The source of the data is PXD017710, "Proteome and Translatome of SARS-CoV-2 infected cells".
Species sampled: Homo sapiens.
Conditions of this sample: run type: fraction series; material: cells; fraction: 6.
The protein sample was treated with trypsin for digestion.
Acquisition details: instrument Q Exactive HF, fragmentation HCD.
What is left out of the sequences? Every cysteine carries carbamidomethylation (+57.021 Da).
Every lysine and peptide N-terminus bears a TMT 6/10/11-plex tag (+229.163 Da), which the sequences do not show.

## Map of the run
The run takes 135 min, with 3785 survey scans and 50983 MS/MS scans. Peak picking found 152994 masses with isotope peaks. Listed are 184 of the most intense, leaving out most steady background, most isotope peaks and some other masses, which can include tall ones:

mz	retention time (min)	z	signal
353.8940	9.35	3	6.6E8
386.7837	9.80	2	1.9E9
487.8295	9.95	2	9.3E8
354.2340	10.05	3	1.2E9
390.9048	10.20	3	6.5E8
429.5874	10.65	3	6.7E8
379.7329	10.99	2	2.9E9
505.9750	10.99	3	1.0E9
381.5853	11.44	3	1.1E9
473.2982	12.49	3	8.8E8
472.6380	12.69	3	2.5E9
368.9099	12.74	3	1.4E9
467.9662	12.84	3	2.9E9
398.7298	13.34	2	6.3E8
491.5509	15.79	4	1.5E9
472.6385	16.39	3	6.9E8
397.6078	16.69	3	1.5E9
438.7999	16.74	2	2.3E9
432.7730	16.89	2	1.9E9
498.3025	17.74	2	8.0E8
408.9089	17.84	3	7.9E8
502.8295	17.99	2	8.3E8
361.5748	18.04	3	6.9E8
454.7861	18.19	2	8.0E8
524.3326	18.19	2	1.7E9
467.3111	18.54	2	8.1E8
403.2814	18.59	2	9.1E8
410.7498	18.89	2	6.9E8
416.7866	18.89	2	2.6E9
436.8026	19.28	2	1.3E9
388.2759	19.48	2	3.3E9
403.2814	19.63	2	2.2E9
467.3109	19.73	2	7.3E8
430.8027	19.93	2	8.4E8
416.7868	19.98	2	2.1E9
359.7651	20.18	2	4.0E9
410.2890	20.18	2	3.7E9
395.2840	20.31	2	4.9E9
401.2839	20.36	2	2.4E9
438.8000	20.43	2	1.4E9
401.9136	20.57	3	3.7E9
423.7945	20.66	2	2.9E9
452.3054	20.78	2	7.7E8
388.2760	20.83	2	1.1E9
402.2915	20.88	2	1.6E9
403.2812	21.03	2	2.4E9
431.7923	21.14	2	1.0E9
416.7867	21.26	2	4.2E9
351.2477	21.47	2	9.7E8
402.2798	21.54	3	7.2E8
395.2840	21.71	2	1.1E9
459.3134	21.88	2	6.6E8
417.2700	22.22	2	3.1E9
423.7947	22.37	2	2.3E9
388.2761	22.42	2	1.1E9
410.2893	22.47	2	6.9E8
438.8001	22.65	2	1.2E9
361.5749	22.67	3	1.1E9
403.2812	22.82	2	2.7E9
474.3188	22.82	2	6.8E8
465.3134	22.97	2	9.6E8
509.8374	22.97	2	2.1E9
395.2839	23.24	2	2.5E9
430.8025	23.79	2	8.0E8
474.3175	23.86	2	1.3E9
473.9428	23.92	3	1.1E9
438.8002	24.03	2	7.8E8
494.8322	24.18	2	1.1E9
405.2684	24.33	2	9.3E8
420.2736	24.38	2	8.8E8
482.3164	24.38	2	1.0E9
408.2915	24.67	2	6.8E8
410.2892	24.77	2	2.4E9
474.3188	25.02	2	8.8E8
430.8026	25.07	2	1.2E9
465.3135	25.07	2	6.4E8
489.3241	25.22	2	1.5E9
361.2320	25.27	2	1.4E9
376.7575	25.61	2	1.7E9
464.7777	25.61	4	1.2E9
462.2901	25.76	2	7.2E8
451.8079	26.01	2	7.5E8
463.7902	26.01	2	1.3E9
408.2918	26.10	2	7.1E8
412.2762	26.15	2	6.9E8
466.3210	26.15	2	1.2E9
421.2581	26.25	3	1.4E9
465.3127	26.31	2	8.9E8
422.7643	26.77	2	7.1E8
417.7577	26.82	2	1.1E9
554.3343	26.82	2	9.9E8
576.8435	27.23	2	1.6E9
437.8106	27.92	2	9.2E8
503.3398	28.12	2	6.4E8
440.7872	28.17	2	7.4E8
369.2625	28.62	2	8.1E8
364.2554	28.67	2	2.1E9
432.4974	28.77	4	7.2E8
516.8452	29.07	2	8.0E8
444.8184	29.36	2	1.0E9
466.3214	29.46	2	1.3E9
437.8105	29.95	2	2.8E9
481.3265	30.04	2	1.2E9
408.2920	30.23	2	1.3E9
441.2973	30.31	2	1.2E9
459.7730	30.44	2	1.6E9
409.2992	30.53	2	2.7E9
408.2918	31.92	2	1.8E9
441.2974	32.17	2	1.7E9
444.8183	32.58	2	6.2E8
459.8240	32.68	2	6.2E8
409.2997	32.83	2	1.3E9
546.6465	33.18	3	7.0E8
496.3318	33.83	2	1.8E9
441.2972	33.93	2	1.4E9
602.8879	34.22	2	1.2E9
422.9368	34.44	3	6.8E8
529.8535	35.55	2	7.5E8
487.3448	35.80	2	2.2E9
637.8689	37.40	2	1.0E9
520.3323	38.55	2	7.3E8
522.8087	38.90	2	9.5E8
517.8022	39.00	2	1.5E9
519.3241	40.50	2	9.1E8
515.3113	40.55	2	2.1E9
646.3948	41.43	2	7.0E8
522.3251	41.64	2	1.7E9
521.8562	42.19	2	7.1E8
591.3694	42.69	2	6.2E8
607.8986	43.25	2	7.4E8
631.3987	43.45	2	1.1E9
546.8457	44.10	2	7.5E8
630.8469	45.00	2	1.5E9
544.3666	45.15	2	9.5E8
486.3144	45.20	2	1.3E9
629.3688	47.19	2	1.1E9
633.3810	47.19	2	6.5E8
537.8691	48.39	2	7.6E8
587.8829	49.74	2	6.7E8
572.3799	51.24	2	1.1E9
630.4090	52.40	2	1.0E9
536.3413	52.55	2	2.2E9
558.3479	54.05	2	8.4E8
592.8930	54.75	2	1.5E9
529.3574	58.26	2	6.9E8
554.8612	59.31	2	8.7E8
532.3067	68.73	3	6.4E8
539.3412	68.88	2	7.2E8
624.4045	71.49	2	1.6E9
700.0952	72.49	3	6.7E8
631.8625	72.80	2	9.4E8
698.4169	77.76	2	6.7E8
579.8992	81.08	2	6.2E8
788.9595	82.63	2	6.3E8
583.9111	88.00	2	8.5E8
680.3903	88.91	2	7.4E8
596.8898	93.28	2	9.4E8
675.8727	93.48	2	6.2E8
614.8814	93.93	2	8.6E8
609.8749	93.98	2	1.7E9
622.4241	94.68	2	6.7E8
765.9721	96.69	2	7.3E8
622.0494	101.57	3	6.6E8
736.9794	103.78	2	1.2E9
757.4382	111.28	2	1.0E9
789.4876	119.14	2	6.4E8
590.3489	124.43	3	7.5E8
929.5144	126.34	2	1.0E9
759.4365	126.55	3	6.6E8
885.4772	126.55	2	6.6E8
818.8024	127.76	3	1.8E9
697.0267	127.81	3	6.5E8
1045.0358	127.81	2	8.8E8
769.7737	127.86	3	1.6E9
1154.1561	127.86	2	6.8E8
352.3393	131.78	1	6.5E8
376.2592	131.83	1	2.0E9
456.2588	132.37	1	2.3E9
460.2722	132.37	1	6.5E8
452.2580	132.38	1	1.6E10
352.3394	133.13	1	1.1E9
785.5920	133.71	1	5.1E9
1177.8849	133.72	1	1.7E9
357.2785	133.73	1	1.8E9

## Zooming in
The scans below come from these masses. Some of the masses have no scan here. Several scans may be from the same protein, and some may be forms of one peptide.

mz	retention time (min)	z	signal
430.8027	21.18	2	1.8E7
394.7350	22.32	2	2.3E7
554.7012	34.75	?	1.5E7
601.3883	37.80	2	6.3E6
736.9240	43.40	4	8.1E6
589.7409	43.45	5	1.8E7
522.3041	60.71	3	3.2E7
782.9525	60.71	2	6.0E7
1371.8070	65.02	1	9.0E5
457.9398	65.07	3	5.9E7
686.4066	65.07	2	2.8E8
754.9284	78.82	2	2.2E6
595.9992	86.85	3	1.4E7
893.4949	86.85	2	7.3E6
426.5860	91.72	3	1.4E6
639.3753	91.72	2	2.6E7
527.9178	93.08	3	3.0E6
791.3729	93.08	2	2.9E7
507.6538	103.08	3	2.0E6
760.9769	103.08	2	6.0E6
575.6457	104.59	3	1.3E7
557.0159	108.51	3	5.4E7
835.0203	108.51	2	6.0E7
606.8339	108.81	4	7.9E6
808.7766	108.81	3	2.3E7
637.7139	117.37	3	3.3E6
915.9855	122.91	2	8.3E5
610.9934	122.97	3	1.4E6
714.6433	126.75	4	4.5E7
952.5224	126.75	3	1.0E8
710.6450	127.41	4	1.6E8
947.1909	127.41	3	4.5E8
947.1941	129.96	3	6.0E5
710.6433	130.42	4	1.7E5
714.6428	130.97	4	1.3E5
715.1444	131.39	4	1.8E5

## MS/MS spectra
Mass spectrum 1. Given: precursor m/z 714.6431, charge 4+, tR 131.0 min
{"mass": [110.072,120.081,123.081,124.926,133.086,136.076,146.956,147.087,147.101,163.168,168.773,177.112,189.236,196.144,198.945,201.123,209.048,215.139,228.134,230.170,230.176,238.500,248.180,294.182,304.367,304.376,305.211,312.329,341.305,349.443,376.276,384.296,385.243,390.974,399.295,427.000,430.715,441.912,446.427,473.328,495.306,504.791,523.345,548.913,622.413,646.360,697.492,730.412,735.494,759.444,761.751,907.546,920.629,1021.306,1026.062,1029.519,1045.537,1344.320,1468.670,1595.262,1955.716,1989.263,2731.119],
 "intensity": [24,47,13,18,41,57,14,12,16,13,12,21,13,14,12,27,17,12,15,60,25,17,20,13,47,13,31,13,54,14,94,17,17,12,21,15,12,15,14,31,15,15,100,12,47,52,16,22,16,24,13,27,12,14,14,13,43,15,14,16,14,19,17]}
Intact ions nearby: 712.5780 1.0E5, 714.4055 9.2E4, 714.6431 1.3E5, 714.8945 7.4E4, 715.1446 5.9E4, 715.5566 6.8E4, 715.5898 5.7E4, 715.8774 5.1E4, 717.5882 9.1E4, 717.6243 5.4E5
Marked peaks:
mz,ion
120.081,imm F
230.170,intact tag
376.276,y1
523.345,y2
622.413,y3
646.360,b4
735.494,y4
759.444,b5
907.546,y6
1045.537,b8
Candidates, best first: {"SVTELNGDIITNTM[Oxidation]TLGDIVFK": 0.90}

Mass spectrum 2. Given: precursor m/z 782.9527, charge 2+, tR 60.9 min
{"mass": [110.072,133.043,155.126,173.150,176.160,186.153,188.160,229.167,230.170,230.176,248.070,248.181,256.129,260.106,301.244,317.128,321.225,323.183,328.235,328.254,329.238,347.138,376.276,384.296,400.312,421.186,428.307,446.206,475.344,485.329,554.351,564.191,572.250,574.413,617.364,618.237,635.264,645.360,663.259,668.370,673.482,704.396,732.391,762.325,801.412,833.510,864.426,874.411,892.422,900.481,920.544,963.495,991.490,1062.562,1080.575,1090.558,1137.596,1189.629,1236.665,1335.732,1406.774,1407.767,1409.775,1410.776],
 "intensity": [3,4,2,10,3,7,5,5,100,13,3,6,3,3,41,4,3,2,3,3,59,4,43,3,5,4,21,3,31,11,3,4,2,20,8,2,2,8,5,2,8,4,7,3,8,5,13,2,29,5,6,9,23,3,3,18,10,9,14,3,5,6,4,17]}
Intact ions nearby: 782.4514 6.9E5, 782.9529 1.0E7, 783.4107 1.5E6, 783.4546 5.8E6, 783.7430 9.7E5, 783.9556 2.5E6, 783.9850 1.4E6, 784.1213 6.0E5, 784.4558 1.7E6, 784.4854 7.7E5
Marked peaks:
mz,ion
133.043,imm C(cam)
230.170,intact tag
248.070,int. CS
260.106,int. CV
301.244,a1
317.128,int. VGC
329.238,b1
347.138,int. SCV
376.276,y1
400.312,a2
428.307,b2
446.206,int. SCVV
475.344,y2
485.329,b3
574.413,y3
617.364,a4
645.360,b4
673.482,y4
704.396,a5
732.391,b5
833.510,y5
864.426,a6
874.411,b6-18
892.422,b6
920.544,y6
963.495,a7
991.490,b7
1062.562,y7-18
1080.575,y7
1090.558,b8
1137.596,y8
1189.629,b9
1236.665,y9
Candidates, best first: {"VVGCSCVVVK": 0.99}

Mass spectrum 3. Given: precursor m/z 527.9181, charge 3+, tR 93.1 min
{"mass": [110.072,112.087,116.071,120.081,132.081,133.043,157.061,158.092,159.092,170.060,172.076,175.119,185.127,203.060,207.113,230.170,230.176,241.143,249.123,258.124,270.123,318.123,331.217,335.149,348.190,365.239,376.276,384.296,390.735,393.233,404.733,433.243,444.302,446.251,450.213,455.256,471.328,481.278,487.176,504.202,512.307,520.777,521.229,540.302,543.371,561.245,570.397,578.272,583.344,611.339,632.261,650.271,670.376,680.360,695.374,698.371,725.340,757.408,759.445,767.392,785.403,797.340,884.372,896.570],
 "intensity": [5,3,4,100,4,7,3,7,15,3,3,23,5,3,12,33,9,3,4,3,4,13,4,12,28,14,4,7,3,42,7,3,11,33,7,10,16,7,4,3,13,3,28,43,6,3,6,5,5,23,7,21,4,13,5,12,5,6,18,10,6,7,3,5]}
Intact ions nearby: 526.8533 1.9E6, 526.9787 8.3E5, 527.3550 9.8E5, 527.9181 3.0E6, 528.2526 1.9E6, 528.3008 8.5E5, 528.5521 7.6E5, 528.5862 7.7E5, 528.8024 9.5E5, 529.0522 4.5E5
Marked peaks:
mz,ion
112.087,imm R-17
120.081,imm F
133.043,imm C(cam)
158.092,y1-17
159.092,imm W
175.119,y1
230.170,intact tag
318.123,y2-17
335.149,y2
365.239,a1
393.233,b1
504.202,y3-17
512.307,a2
521.229,y3
540.302,b2
583.344,a3
611.339,b3
632.261,y4-18
650.271,y4
670.376,a4
680.360,b4-18
698.371,b4
757.408,a5
767.392,b5-18
785.403,b5
797.340,y5
884.372,y6
Candidates, best first: {"YFASSFEWCR": 0.99}

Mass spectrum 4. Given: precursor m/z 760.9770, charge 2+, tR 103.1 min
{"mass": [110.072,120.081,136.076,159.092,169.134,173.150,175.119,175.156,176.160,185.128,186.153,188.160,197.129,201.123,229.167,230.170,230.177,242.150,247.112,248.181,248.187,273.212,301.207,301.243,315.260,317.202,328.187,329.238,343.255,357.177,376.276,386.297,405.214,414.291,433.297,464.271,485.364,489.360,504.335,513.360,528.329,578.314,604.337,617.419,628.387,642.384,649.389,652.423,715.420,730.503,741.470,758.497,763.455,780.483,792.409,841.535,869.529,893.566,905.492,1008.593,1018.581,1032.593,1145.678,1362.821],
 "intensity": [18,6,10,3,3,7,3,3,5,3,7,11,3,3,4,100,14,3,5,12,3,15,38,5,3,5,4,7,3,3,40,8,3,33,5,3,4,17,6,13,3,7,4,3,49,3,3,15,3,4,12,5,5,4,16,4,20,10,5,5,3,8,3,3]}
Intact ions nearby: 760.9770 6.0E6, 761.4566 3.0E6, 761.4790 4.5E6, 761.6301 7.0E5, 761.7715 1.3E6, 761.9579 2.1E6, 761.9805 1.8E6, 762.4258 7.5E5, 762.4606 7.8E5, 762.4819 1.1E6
Marked peaks:
mz,ion
136.076,imm Y
230.170,intact tag
242.150,int. LQ
273.212,a1
301.207,b1
328.187,int. LVD
357.177,int. DLQ
376.276,y1
386.297,a2
405.214,int. LQY
414.291,b2
485.364,a3
489.360,y2
513.360,b3
628.387,b4
652.423,y3
741.470,b5
763.455,y4-17
780.483,y4
841.535,a6
869.529,b6
893.566,y5
1008.593,y6
1032.593,b7
1145.678,b8
Candidates, best first: {"ALVDLQYIK": 0.99}
Further peaks fit a co-eluting peptide: SFNVDLLAGK, charge 2, m/z 761.46; its peaks: y2 433.297, b2 464.271, y3 504.335, b3 578.314, y4 617.419, y5 730.503, b5 792.409, b6 905.492, b7 1018.581

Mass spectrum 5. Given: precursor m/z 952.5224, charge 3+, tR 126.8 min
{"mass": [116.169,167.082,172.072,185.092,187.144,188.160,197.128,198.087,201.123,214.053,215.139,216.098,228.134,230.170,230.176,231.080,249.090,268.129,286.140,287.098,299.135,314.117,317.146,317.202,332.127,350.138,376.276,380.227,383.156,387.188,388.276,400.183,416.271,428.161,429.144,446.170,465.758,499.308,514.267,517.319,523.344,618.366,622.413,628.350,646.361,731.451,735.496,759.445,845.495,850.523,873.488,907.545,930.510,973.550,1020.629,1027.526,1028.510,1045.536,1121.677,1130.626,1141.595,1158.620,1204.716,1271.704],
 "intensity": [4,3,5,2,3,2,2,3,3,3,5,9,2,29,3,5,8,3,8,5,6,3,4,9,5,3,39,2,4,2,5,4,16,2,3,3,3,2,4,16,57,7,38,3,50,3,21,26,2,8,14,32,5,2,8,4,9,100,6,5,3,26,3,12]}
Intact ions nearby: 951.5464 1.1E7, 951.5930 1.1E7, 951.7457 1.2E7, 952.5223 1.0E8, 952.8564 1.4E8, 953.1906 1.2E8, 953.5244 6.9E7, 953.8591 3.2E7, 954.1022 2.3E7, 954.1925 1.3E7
Same neutral mass as scan 1, at another charge, but 4 min earlier. Shared peaks include scan 1's b4, b5, b8, y1, y2, y3, y4 and y6.
Marked peaks:
mz,ion
172.072,int. NG
187.144,int. IT-28
197.128,int. IT-18
198.087,int. TN-18
201.123,int. VT
215.139,int. IT
216.098,int. TN
228.134,int. LN
230.170,intact tag
231.080,int. TM[Oxidation]-18
249.090,int. TM[Oxidation]
286.140,int. GDI
287.098,int. NGD
299.135,int. TNT-18
317.146,int. TNT
317.202,b1
332.127,int. TM[Oxidation]T-18
350.138,int. TM[Oxidation]T
376.276,y1
387.188,int. TLGD
388.276,a2
400.183,int. LNGD
416.271,b2
499.308,b3-18
517.319,b3
523.344,y2
618.366,a4
622.413,y3
628.350,b4-18
646.361,b4
731.451,a5
735.496,y4
759.445,b5
845.495,a6
850.523,y5
873.488,b6
907.545,y6
930.510,b7
1020.629,y7
1027.526,b8-18
1028.510,b8-17
1045.536,b8
1121.677,y8
1130.626,a9
1141.595,b9-17
1158.620,b9
1204.716,y9-64
1271.704,b10
Candidates, best first: {"SVTELNGDIITNTM[Oxidation]TLGDIVFK": 0.99}

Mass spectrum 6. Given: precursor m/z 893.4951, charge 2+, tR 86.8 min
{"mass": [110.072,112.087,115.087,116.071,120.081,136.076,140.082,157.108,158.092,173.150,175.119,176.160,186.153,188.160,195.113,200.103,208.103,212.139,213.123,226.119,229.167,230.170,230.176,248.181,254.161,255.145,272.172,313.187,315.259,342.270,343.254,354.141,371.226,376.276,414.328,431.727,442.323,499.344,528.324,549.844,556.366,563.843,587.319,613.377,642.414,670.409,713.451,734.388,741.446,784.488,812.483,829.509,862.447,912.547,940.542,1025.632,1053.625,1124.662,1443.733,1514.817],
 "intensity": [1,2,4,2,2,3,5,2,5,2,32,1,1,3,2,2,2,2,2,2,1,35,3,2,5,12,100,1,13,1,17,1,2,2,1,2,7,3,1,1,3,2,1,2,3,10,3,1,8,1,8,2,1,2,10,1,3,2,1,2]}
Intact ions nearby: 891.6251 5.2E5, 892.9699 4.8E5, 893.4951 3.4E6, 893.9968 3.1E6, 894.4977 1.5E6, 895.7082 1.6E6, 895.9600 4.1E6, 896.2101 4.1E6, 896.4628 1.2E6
Marked peaks:
mz,ion
112.087,imm R-17
120.081,imm F
157.108,y1-18
158.092,y1-17
175.119,y1
200.103,int. AQ
230.170,intact tag
254.161,y2-18
255.145,y2-17
272.172,y2
313.187,int. AQL
315.259,a1
343.254,b1
414.328,a2
442.323,b2
499.344,b3
556.366,b4
642.414,a5
670.409,b5
713.451,a6
741.446,b6
784.488,a7
812.483,b7
912.547,a8
940.542,b8
1025.632,a9
1053.625,b9
1124.662,b10
1443.733,y14
1514.817,b13
Candidates, best first: {"IVGGNAAQLAQFDPR": 0.99}

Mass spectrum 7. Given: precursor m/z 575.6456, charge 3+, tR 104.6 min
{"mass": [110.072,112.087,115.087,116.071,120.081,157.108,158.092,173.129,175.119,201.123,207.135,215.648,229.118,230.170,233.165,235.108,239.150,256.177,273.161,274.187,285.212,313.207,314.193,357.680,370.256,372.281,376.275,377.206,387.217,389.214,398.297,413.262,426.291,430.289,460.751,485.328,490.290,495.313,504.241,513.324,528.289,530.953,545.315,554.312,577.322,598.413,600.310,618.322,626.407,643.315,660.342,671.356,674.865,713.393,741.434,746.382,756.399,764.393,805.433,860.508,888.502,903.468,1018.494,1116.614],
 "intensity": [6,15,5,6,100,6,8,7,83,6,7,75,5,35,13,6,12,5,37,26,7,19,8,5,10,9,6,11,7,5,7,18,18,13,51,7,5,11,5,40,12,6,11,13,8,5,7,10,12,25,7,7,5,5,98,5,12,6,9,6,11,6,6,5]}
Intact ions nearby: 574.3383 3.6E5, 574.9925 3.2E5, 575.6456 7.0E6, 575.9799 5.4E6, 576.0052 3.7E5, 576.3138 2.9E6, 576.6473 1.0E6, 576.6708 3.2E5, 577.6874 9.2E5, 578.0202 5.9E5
Marked peaks:
mz,ion
112.087,imm R-17
120.081,imm F
157.108,y1-18
158.092,y1-17
173.129,int. LS-28
175.119,y1
201.123,int. LS
207.135,y3-17^2
215.648,y3^2
229.118,int. LD
230.170,intact tag
256.177,int. VR
273.161,y4^2
313.207,y2-18
314.193,y2-17
377.206,b1
387.217,y6^2
413.262,y3-17
426.291,b2-64
430.289,y3
460.751,y7^2
490.290,b2
513.324,b3-64
528.289,y4-17
545.315,y4
554.312,precursor-64^3
577.322,b3
618.322,y10^2
626.407,b4-64
643.315,y5-17
660.342,y5
674.865,y11^2
741.434,b5-64
756.399,y6-17
805.433,b5
888.502,b6-64
903.468,y7-17
1018.494,y8-17
1116.614,b8-64
Candidates, best first: {"M[Oxidation]LSLDFLDDVRR": 0.99}

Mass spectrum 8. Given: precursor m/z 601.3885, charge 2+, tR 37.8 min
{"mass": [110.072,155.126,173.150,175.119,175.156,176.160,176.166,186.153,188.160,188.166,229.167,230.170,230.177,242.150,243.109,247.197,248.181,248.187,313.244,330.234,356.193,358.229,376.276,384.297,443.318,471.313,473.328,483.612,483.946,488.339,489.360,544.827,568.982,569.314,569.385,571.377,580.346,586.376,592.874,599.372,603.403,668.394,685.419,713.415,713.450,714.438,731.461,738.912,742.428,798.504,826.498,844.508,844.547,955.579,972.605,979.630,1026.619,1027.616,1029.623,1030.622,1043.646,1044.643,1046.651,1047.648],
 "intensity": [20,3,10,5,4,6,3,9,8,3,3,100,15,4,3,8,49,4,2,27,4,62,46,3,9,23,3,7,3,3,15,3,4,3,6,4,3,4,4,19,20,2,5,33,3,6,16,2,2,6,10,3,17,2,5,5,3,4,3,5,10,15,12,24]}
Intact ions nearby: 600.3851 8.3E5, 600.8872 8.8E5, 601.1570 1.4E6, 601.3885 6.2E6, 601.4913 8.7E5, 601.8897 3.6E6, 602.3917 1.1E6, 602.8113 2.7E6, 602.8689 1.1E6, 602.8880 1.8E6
Marked peaks:
mz,ion
230.170,intact tag
242.150,int. AGL
330.234,a1
356.193,int. AGLN
358.229,b1
376.276,y1
489.360,y2
571.377,a4
586.376,y3-17
592.874,precursor-17^2
599.372,b4
603.403,y3
685.419,a5
713.415,b5
798.504,a6
826.498,b6
844.547,y6
Candidates, best first: {"QAGLNLK": 0.30}

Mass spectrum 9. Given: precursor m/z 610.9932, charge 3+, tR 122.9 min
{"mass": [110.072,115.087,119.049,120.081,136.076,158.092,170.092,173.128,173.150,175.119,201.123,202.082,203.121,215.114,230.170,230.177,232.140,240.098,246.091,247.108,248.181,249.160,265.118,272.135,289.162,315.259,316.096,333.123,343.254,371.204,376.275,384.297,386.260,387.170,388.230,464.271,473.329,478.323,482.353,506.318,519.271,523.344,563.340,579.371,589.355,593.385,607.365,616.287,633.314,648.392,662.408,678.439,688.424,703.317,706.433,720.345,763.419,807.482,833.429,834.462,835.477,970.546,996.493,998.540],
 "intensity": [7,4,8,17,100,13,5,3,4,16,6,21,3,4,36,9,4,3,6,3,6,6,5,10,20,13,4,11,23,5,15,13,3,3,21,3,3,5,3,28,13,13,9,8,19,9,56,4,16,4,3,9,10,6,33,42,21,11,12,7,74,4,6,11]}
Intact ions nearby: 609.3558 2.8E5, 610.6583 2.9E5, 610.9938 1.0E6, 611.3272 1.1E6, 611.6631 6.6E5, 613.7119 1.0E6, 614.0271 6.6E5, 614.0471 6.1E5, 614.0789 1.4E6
Marked peaks:
mz,ion
136.076,imm Y
158.092,y1-17
173.128,int. TV-28
175.119,y1
201.123,int. TV
202.082,int. SN
215.114,y2-17
230.170,intact tag
232.140,y2
246.091,int. NM
247.108,int. YT-18
265.118,int. YT
272.135,y3-17
289.162,y3
315.259,a1
333.123,int. SNM
343.254,b1
371.204,y4-17
388.230,y4
478.323,a2
506.318,b2
519.271,y5
579.371,a3
589.355,b3-18
607.365,b3
616.287,y6-17
633.314,y6
678.439,a4
688.424,b4-18
703.317,y7-17
706.433,b4
720.345,y7
807.482,a5
833.429,y8
835.477,b5
970.546,a6
996.493,y9
998.540,b6
Candidates, best first: {"LYTVEYLSNMVGGR": 0.99}

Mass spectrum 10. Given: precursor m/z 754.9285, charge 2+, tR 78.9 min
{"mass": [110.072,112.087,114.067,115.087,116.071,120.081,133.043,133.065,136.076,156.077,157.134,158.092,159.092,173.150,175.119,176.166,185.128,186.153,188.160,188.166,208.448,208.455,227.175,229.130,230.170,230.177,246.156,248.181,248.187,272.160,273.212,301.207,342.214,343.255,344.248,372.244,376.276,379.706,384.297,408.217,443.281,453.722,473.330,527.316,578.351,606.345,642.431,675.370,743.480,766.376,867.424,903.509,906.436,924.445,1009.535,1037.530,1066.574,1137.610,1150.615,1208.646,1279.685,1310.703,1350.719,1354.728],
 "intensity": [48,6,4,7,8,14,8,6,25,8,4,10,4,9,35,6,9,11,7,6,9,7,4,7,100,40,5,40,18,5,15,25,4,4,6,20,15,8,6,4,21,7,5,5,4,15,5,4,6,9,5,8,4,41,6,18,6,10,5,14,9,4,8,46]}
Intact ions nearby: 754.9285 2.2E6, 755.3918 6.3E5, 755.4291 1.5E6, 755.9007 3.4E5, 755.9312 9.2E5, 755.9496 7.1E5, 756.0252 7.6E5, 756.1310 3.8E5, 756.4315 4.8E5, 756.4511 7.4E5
Marked peaks:
mz,ion
112.087,imm R-17
133.043,imm C(cam)
136.076,imm Y
158.092,y1-17
175.119,y1
229.130,y2-17
230.170,intact tag
246.156,y2
272.160,int. TGL
273.212,a1
301.207,b1
342.214,y3-17
344.248,a2
372.244,b2
443.281,b3
578.351,a4
606.345,b4
642.431,y6
743.480,y7
766.376,b5
867.424,b6
903.509,y8
906.436,b7-18
924.445,b7
1009.535,a8
1037.530,b8
1066.574,y9
1137.610,y10
1150.615,b9
1208.646,y11
Candidates, best first: {"AAAYCTGLLLAR": 0.99}

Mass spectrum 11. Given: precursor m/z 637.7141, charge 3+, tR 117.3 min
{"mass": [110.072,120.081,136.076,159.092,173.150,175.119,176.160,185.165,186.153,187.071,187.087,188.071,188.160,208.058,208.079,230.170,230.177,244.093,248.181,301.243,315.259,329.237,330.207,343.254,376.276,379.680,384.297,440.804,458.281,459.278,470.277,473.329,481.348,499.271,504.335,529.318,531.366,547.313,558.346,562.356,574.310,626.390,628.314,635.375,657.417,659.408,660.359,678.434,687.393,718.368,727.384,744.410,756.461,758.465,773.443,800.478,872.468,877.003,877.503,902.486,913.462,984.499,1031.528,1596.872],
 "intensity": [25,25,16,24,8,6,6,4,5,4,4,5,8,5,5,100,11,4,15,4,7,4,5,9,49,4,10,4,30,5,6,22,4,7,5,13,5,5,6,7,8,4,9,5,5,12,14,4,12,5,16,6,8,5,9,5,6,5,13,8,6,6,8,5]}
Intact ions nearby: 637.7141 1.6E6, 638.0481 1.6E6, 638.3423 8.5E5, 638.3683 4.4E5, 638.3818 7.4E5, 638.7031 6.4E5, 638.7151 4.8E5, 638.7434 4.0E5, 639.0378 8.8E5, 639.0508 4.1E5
Marked peaks:
mz,ion
120.081,imm F
230.170,intact tag
315.259,a1
343.254,b1
376.276,y1
440.804,y3^2
458.281,b2
529.318,b3
626.390,y6^2
660.359,b4
773.443,b5
902.486,b6
1031.528,b7
Candidates, best first: {"LDAMLEEFKK": 0.99}

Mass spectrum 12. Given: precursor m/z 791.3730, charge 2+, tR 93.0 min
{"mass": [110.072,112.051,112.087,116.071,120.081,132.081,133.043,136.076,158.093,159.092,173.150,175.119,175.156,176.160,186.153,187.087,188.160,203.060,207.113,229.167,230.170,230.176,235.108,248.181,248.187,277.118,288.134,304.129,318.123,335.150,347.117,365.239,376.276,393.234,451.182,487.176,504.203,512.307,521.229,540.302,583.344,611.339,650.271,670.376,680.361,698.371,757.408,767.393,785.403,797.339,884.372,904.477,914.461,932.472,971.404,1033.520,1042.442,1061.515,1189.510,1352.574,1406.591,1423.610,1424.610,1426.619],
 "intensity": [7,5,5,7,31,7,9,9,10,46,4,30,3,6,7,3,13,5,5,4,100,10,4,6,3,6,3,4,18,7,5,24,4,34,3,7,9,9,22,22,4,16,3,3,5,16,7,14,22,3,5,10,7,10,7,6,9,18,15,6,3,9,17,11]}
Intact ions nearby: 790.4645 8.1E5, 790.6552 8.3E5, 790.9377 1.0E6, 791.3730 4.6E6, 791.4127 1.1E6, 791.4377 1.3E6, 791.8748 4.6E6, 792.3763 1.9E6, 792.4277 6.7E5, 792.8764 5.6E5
Same neutral mass as scan 3, at another charge and at about the same time. The peaks in common include scan 3's b4, b5, y1, y2, y3, y4, y5 and y6.
Marked peaks:
mz,ion
112.087,imm R-17
120.081,imm F
133.043,imm C(cam)
136.076,imm Y
158.093,y1-17
159.092,imm W
175.119,y1
207.113,int. SF-28
230.170,intact tag
235.108,int. SF
277.118,int. FE
318.123,y2-17
335.150,y2
347.117,int. WC
365.239,a1
393.234,b1
451.182,int. SSFE
504.203,y3-17
512.307,a2
521.229,y3
540.302,b2
583.344,a3
611.339,b3
650.271,y4
670.376,a4
680.361,b4-18
698.371,b4
757.408,a5
767.393,b5-18
785.403,b5
797.339,y5
884.372,y6
904.477,a6
914.461,b6-18
932.472,b6
971.404,y7
1033.520,a7
1042.442,y8
1061.515,b7
1189.510,y9
Candidates, best first: {"YFASSFEWCR": 0.99}

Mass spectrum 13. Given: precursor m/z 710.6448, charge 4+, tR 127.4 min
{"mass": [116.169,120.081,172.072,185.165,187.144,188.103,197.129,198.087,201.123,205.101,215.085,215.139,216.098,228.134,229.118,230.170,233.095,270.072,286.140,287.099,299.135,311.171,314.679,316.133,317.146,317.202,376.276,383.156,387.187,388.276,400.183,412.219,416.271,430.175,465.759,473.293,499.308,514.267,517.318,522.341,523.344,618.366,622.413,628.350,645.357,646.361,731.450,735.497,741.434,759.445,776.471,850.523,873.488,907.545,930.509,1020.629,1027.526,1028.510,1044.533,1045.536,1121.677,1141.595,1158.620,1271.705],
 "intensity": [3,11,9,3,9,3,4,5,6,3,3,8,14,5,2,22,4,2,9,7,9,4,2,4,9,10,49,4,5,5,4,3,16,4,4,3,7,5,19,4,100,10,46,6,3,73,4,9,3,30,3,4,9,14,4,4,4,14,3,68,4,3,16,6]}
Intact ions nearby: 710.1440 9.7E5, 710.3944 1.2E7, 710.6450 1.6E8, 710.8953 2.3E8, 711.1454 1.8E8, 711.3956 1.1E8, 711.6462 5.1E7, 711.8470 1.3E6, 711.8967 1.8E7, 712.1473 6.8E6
Against scan 1, this peptide measures about 15.99 Da lighter. The peaks in common include scan 1's b4, b5, b8, y1, y2, y3, y4 and y6.
Marked peaks:
mz,ion
120.081,imm F
172.072,int. NG
187.144,int. IT-28
188.103,int. TN-28
197.129,int. IT-18
198.087,int. TN-18
201.123,int. VT
205.101,int. TM-28
215.085,int. TM-18
215.139,int. IT
216.098,int. TN
228.134,int. LN
229.118,int. DI
230.170,intact tag
233.095,int. TM
286.140,int. GDI
287.099,int. NGD
299.135,int. TNT-18
317.146,int. TNT
317.202,b1
376.276,y1
387.187,int. TLGD
388.276,a2
400.183,int. LNGD
416.271,b2
499.308,b3-18
517.318,b3
523.344,y2
618.366,a4
622.413,y3
628.350,b4-18
646.361,b4
731.450,a5
735.497,y4
741.434,b5-18
759.445,b5
850.523,y5
873.488,b6
907.545,y6
930.509,b7
1020.629,y7
1027.526,b8-18
1028.510,b8-17
1045.536,b8
1121.677,y8
1141.595,b9-17
1158.620,b9
1271.705,b10
Candidates, best first: {"SVTELNGDIITNTMTLGDIVFK": 0.99}

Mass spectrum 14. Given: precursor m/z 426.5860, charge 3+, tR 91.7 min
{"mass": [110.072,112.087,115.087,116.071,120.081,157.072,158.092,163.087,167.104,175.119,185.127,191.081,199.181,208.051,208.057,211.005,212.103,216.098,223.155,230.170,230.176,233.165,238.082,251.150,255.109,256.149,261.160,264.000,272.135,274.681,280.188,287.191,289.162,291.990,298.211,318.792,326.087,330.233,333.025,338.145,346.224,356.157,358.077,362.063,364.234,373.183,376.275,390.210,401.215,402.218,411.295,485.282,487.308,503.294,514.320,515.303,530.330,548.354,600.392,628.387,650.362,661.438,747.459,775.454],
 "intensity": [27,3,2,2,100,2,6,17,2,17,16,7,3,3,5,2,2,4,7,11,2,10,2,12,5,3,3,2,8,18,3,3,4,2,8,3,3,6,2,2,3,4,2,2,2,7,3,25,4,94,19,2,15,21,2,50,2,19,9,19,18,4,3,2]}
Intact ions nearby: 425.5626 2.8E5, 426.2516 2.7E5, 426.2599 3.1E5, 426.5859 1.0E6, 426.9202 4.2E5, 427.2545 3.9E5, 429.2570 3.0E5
Marked peaks:
mz,ion
112.087,imm R-17
120.081,imm F
158.092,y1-17
175.119,y1
216.098,int. TN
230.170,intact tag
233.165,int. LF-28
261.160,int. LF
272.135,y2-17
287.191,b1
289.162,y2
373.183,y3-17
390.210,y3
402.218,b2
485.282,y4-18
487.308,a3
503.294,y4
515.303,b3
600.392,a4
628.387,b4
650.362,y5
747.459,a5
775.454,b5
Candidates, best first: {"GDLLFLTNR": 0.99}

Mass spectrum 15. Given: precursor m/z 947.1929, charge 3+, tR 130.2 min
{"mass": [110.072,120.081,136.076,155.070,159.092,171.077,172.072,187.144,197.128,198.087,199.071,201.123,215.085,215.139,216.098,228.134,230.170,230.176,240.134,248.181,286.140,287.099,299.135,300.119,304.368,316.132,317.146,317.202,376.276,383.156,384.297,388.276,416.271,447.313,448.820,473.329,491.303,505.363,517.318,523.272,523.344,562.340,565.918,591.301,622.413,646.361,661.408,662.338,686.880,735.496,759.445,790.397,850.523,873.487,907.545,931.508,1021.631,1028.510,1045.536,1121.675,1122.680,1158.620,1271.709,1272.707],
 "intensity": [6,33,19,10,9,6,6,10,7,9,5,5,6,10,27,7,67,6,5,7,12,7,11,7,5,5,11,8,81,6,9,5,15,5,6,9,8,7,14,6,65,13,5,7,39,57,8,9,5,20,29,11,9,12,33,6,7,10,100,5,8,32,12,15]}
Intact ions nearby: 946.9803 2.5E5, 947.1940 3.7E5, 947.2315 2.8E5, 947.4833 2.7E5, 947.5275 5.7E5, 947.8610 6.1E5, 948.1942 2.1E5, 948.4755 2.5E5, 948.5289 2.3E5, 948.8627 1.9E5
Same neutral mass as scan 13, at another charge, but 3 min later. The peaks in common include scan 13's b10, y1, y2, y3, y4, y5, y6 and y8.
Marked peaks:
mz,ion
120.081,imm F
172.072,int. NG
187.144,int. IT-28
197.128,int. IT-18
198.087,int. TN-18
201.123,int. VT
215.139,int. IT
216.098,int. TN
228.134,int. LN
230.170,intact tag
286.140,int. GDI
287.099,int. NGD
299.135,int. TNT-18
317.146,int. TNT
317.202,b1
376.276,y1
388.276,a2
416.271,b2
517.318,b3
523.344,y2
622.413,y3
646.361,b4
735.496,y4
759.445,b5
850.523,y5
873.487,b6
907.545,y6
1028.510,b8-17
1045.536,b8
1121.675,y8
1158.620,b9
1271.709,b10
1272.707,b10+i
Candidates, best first: {"SVTELNGDIITNTMTLGDIVFK": 0.99}

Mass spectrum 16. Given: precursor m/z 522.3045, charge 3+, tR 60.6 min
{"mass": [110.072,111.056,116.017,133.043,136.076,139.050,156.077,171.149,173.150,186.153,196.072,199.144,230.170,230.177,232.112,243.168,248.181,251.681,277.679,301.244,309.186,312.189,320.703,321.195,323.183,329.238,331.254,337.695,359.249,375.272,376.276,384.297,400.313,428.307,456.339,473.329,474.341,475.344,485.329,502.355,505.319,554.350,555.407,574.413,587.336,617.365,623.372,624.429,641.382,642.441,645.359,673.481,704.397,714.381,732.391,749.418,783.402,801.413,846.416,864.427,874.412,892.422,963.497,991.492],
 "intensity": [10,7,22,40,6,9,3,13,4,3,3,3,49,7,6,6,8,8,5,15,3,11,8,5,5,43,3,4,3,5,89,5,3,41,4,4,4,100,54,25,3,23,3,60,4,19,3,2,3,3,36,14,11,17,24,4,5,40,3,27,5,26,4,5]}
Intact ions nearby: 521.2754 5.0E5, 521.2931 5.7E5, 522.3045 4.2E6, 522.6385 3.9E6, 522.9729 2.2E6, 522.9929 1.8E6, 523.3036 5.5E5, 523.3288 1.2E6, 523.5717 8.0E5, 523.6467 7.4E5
Same neutral mass as scan 2, in a different charge state and at about the same time. Shared peaks include that scan's b4, b5, b6, b7, y1, y2, y3 and y4.
Marked peaks:
mz,ion
133.043,imm C(cam)
171.149,int. VV-28
199.144,int. VV
230.170,intact tag
301.244,a1
329.238,b1
359.249,y1-17
376.276,y1
400.313,a2
428.307,b2
475.344,y2
485.329,b3
574.413,y3
617.365,a4
645.359,b4
673.481,y4
704.397,a5
714.381,b5-18
732.391,b5
864.427,a6
874.412,b6-18
892.422,b6
963.497,a7
991.492,b7
Candidates, best first: {"VVGCSCVVVK": 0.99}

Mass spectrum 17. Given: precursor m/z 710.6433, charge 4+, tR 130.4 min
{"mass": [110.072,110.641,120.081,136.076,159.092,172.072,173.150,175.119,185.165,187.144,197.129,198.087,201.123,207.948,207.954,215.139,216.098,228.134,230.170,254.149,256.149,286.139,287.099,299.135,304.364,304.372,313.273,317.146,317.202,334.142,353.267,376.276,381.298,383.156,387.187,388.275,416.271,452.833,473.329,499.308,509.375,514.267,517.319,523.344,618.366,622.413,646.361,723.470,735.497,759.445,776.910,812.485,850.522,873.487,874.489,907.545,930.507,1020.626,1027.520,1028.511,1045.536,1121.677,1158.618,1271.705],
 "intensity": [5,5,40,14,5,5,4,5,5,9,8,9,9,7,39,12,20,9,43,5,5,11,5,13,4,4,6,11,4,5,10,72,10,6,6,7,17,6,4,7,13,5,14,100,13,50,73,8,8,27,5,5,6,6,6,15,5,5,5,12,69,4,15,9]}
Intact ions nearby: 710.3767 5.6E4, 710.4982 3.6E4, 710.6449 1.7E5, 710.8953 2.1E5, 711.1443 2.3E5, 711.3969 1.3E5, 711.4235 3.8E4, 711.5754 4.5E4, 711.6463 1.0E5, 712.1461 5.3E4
Same precursor as scan 13, but 3 min later. Shared peaks include scan 13's y1, y2, y3, y4, y5, y6, y7 and y8.
Marked peaks:
mz,ion
120.081,imm F
172.072,int. NG
187.144,int. IT-28
197.129,int. IT-18
198.087,int. TN-18
201.123,int. VT
215.139,int. IT
216.098,int. TN
228.134,int. LN
230.170,intact tag
286.139,int. GDI
287.099,int. NGD
299.135,int. TNT-18
317.146,int. TNT
317.202,b1
334.142,int. TMT
376.276,y1
387.187,int. TLGD
388.275,a2
416.271,b2
499.308,b3-18
517.319,b3
523.344,y2
618.366,a4
622.413,y3
646.361,b4
735.497,y4
759.445,b5
850.522,y5
873.487,b6
874.489,b6+i
907.545,y6
930.507,b7
1020.626,y7
1027.520,b8-18
1028.511,b8-17
1045.536,b8
1121.677,y8
1158.618,b9
1271.705,b10
Candidates, best first: {"SVTELNGDIITNTMTLGDIVFK": 0.99}

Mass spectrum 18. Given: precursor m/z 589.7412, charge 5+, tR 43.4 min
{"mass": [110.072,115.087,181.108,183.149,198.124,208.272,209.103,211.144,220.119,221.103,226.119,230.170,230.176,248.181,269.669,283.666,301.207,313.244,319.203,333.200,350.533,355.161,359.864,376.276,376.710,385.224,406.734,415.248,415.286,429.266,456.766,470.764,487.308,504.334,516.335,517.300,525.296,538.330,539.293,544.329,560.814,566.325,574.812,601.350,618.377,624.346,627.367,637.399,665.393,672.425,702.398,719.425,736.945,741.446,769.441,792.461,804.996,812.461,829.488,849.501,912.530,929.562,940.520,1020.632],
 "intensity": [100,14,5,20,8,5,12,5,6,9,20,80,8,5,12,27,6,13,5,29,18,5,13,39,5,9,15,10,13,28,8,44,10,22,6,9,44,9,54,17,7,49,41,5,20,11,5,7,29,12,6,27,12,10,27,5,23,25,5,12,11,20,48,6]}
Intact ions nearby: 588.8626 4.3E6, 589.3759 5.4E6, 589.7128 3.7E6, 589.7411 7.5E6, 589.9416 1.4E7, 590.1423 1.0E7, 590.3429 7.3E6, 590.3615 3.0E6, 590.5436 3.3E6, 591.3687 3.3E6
Marked peaks:
mz,ion
110.072,imm H
181.108,int. HA-28
183.149,int. PI-28
198.124,int. PQ-28
209.103,int. HA
211.144,int. PI
226.119,int. PQ
230.170,intact tag
283.666,b3^2
301.207,b1
333.200,b4^2
355.161,int. PQE
359.864,b7^3
376.276,y1
406.734,b5^2
415.286,int. GK
429.266,b2
456.766,y6-17^2
470.764,b6^2
487.308,y2-17
504.334,y2
538.330,a3
539.293,b7^2
544.329,int. EGK
566.325,b3
574.812,b8^2
601.350,y3-17
618.377,y3
624.346,b9^2
637.399,a4
665.393,b4
672.425,y8^2
702.398,y4-17
719.425,y4
736.945,y9^2
769.441,int. PQEGK
792.461,y10-17^2
812.461,b5
849.501,y11^2
912.530,y6-17
929.562,y6
940.520,b6
Candidates, best first: {"AQHVFQHAVPQEGKPITNQK": 0.99}

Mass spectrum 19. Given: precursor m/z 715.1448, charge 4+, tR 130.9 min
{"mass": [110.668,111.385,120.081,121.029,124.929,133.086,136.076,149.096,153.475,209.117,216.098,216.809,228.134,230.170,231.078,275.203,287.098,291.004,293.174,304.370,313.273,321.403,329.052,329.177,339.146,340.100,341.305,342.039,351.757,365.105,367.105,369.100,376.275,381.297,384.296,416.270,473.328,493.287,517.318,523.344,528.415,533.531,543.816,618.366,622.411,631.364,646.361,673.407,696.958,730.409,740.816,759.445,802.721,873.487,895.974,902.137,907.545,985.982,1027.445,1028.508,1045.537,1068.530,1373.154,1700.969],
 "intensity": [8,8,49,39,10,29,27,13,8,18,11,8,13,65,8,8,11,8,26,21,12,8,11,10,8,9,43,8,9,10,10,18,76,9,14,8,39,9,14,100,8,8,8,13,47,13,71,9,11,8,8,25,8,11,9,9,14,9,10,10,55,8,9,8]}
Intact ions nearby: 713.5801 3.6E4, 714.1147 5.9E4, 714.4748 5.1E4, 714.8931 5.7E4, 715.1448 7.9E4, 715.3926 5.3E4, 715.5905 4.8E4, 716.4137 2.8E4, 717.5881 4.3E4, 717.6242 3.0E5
Marked peaks:
mz,ion
120.081,imm F
216.098,int. TN
228.134,int. LN
230.170,intact tag
287.098,int. NGD
376.275,y1
416.270,b2
517.318,b3
523.344,y2
618.366,a4
622.411,y3
646.361,b4
759.445,b5
873.487,b6
907.545,y6
1028.508,b8-17
1045.537,b8
Candidates, best first: {"SVTELNGDIITNTM[Oxidation]TLGDIVFK with an M+2 precursor": 0.90}

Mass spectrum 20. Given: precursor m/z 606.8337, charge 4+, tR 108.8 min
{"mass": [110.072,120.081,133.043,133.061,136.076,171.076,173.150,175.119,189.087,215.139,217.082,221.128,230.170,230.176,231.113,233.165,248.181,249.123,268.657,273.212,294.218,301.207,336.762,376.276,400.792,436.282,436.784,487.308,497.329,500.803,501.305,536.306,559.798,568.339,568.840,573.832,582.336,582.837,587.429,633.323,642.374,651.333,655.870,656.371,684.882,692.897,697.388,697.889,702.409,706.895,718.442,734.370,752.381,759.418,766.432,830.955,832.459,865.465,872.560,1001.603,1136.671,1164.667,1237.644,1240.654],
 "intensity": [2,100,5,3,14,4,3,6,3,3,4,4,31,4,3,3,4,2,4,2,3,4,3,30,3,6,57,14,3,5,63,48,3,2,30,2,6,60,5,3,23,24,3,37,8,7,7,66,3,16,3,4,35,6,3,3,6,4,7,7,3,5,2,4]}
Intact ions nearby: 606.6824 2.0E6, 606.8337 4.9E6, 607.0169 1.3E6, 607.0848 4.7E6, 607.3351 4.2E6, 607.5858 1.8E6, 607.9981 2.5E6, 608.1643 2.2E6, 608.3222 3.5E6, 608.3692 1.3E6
Marked peaks:
mz,ion
120.081,imm F
133.043,imm C(cam)
136.076,imm Y
189.087,int. TD-28
215.139,int. IT
217.082,int. TD
221.128,int. FT-28
230.170,intact tag
231.113,int. FT-18
249.123,int. FT
268.657,y2^2
294.218,b1^2
376.276,y1
436.784,b4^2
501.305,b5^2
536.306,y2
573.832,b6-18^2
582.837,b6^2
587.429,b1
633.323,y3-18
651.333,y3
656.371,b7^2
697.889,b8-18^2
706.895,b8^2
734.370,y4-18
752.381,y4
865.465,y5
872.560,b4
1001.603,b5
1136.671,a6
1164.667,b6
Candidates, best first: {"KIGDEYFTFITDCK": 0.99}

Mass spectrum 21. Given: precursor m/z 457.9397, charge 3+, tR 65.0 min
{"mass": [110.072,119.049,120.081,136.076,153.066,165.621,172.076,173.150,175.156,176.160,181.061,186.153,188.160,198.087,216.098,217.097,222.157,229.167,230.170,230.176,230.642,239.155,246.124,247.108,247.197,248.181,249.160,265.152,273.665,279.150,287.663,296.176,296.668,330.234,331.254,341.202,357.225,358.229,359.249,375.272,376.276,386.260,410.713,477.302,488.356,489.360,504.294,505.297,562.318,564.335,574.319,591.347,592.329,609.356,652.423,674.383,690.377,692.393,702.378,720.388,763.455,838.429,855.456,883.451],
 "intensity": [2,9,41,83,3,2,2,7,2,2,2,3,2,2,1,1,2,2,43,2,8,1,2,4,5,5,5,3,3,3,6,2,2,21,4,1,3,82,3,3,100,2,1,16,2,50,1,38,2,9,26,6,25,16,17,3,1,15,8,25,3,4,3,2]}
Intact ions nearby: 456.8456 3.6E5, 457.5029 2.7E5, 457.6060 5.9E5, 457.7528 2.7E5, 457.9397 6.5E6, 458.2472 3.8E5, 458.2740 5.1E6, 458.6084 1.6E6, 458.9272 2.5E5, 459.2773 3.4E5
Marked peaks:
mz,ion
120.081,imm F
136.076,imm Y
198.087,int. SQ-18
216.098,int. SQ
230.170,intact tag
330.234,a1
358.229,b1
359.249,y1-17
376.276,y1
477.302,a2
489.360,y2
505.297,b2
564.335,a3
574.319,b3-18
592.329,b3
652.423,y3
692.393,a4
702.378,b4-18
720.388,b4
763.455,y4-17
855.456,a5
883.451,b5
Candidates, best first: {"QFSQYIK": 0.99}

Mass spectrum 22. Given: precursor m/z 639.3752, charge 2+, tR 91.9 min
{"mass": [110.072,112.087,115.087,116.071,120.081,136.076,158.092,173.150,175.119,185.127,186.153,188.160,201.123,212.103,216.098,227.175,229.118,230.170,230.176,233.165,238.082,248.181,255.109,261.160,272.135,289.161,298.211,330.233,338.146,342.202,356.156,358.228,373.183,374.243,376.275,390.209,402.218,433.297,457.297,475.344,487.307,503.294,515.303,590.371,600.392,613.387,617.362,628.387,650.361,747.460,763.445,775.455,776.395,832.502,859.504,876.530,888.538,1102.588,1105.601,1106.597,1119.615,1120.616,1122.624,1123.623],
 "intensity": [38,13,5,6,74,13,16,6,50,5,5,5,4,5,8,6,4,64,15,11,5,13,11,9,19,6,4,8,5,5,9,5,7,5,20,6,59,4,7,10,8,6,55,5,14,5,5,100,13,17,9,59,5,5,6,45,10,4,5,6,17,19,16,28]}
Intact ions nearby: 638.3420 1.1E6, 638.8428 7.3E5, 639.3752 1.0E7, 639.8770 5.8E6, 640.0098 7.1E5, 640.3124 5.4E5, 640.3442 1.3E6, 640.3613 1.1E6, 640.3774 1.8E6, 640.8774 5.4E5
The same neutral mass as scan 14, at another charge and at about the same time. The peaks in common include scan 14's b3, b4, b5, y1, y2, y3, y4 and y5.
Marked peaks:
mz,ion
112.087,imm R-17
120.081,imm F
158.092,y1-17
175.119,y1
201.123,int. DL-28
216.098,int. TN
227.175,int. LL
229.118,int. DL
230.170,intact tag
233.165,int. LF-28
261.160,int. LF
272.135,y2-17
289.161,y2
342.202,int. DLL
373.183,y3-17
374.243,int. LLF
390.209,y3
402.218,b2
487.307,a3
503.294,y4
515.303,b3
600.392,a4
628.387,b4
650.361,y5
747.460,a5
763.445,y6
775.455,b5
859.504,y7-17
876.530,y7
888.538,b6
Candidates, best first: {"GDLLFLTNR": 0.99}

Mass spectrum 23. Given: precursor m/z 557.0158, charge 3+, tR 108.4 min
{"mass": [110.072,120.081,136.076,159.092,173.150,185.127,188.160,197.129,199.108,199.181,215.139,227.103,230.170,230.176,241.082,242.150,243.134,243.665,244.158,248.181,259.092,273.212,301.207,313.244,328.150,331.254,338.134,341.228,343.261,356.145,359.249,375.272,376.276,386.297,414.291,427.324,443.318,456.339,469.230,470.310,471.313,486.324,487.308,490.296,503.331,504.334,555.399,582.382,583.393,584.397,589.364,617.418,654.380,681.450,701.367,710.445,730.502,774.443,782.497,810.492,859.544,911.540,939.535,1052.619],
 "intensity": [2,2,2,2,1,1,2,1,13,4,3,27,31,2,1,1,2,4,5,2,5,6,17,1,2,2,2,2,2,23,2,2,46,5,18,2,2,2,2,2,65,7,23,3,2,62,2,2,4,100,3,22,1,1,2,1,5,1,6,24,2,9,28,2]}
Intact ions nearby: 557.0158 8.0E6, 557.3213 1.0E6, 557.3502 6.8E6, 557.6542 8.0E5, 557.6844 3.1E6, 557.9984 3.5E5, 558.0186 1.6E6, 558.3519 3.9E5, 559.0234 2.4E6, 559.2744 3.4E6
Marked peaks:
mz,ion
199.108,int. PE-28
215.139,int. EL-28
227.103,int. PE
230.170,intact tag
241.082,int. EE-18
242.150,int. IQ
243.134,int. EL
244.158,y2-17^2
259.092,int. EE
273.212,a1
301.207,b1
338.134,int. PEE-18
356.145,int. PEE
359.249,y1-17
376.276,y1
386.297,a2
414.291,b2
443.318,a3
469.230,int. LPEE
471.313,b3
486.324,y2-18
487.308,y2-17
504.334,y2
584.397,b4
617.418,y3
681.450,b5
730.502,y4
782.497,a6
810.492,b6
859.544,y5
911.540,a7
939.535,b7
1052.619,b8
Candidates, best first: {"AIGLPEELIQK": 0.99}

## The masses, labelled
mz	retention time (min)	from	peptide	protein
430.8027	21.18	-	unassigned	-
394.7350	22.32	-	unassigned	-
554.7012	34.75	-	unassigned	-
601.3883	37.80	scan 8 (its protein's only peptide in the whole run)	QAGLNLK (only a guess)	SHOC1, if the peptide is right (rests on one peptide)
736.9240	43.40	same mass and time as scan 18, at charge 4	AQHVFQHAVPQEGKPITNQK	BLMH
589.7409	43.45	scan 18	AQHVFQHAVPQEGKPITNQK	BLMH
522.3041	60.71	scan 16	VVGCSCVVVK	RPS12
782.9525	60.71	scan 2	VVGCSCVVVK	RPS12
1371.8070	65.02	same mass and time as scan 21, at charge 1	QFSQYIK	RPL5
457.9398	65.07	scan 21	QFSQYIK	RPL5
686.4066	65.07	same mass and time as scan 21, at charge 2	QFSQYIK	RPL5
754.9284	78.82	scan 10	AAAYCTGLLLAR	RPL5
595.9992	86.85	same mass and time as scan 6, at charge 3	IVGGNAAQLAQFDPR	GPD1
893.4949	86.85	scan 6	IVGGNAAQLAQFDPR	GPD1
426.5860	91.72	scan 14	GDLLFLTNR	SEC11A
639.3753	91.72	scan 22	GDLLFLTNR	SEC11A
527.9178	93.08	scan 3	YFASSFEWCR	FBXO2
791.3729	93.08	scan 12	YFASSFEWCR	FBXO2
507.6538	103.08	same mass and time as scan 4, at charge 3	ALVDLQYIK	CNNM4
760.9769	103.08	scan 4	ALVDLQYIK	CNNM4
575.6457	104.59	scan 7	M[Oxidation]LSLDFLDDVRR	SEC11A
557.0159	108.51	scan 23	AIGLPEELIQK	FABP1
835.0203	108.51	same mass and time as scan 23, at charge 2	AIGLPEELIQK	FABP1
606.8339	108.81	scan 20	KIGDEYFTFITDCK	CCT3
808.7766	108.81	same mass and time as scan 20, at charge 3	KIGDEYFTFITDCK	CCT3
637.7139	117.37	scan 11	LDAMLEEFKK	CNNM4 (or a close relative)
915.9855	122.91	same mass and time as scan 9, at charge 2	LYTVEYLSNMVGGR	BLMH
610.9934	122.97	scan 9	LYTVEYLSNMVGGR	BLMH
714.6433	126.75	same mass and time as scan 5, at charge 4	SVTELNGDIITNTM[Oxidation]TLGDIVFK	FABP1 (or a close relative)
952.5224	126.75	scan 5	SVTELNGDIITNTM[Oxidation]TLGDIVFK	FABP1 (or a close relative)
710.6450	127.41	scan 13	SVTELNGDIITNTMTLGDIVFK	FABP1 (or a close relative)
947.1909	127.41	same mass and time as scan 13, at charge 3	SVTELNGDIITNTMTLGDIVFK	FABP1 (or a close relative)
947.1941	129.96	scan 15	SVTELNGDIITNTMTLGDIVFK	FABP1 (or a close relative)
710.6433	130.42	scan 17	SVTELNGDIITNTMTLGDIVFK	FABP1 (or a close relative)
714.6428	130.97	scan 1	SVTELNGDIITNTM[Oxidation]TLGDIVFK	FABP1 (or a close relative)
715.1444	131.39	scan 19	SVTELNGDIITNTM[Oxidation]TLGDIVFK with an M+2 precursor	FABP1 (or a close relative)

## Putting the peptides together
- Scans 1, 5, 13, 15, 17, 19 and 23: 2 peptides of Fatty acid-binding protein, liver (FABP1, P07148). These scans cover residues 21-31 and 100-121 of its 127 residues. 1 of the peptides could also come from a close relative.
- Scans 4 and 11: 2 peptides of Metal transporter CNNM4 (CNNM4, Q6P4Q7). These scans cover residues 458-467 and 702-710 of its 775 residues. 1 of the peptides could also come from a close relative.
- Scans 7, 14 and 22: 2 peptides of Signal peptidase complex catalytic subunit SEC11A (SEC11A, P67812). These scans cover residues 1-12 and 64-72 of its 179 residues.
- Scans 9 and 18: 2 peptides of Bleomycin hydrolase (BLMH, Q13867). These scans cover residues 49-68 and 283-296 of its 455 residues.
- Scans 10 and 21: 2 peptides of Large ribosomal subunit protein uL18 (RPL5, P46777). These scans cover residues 96-107 and 222-228 of its 297 residues.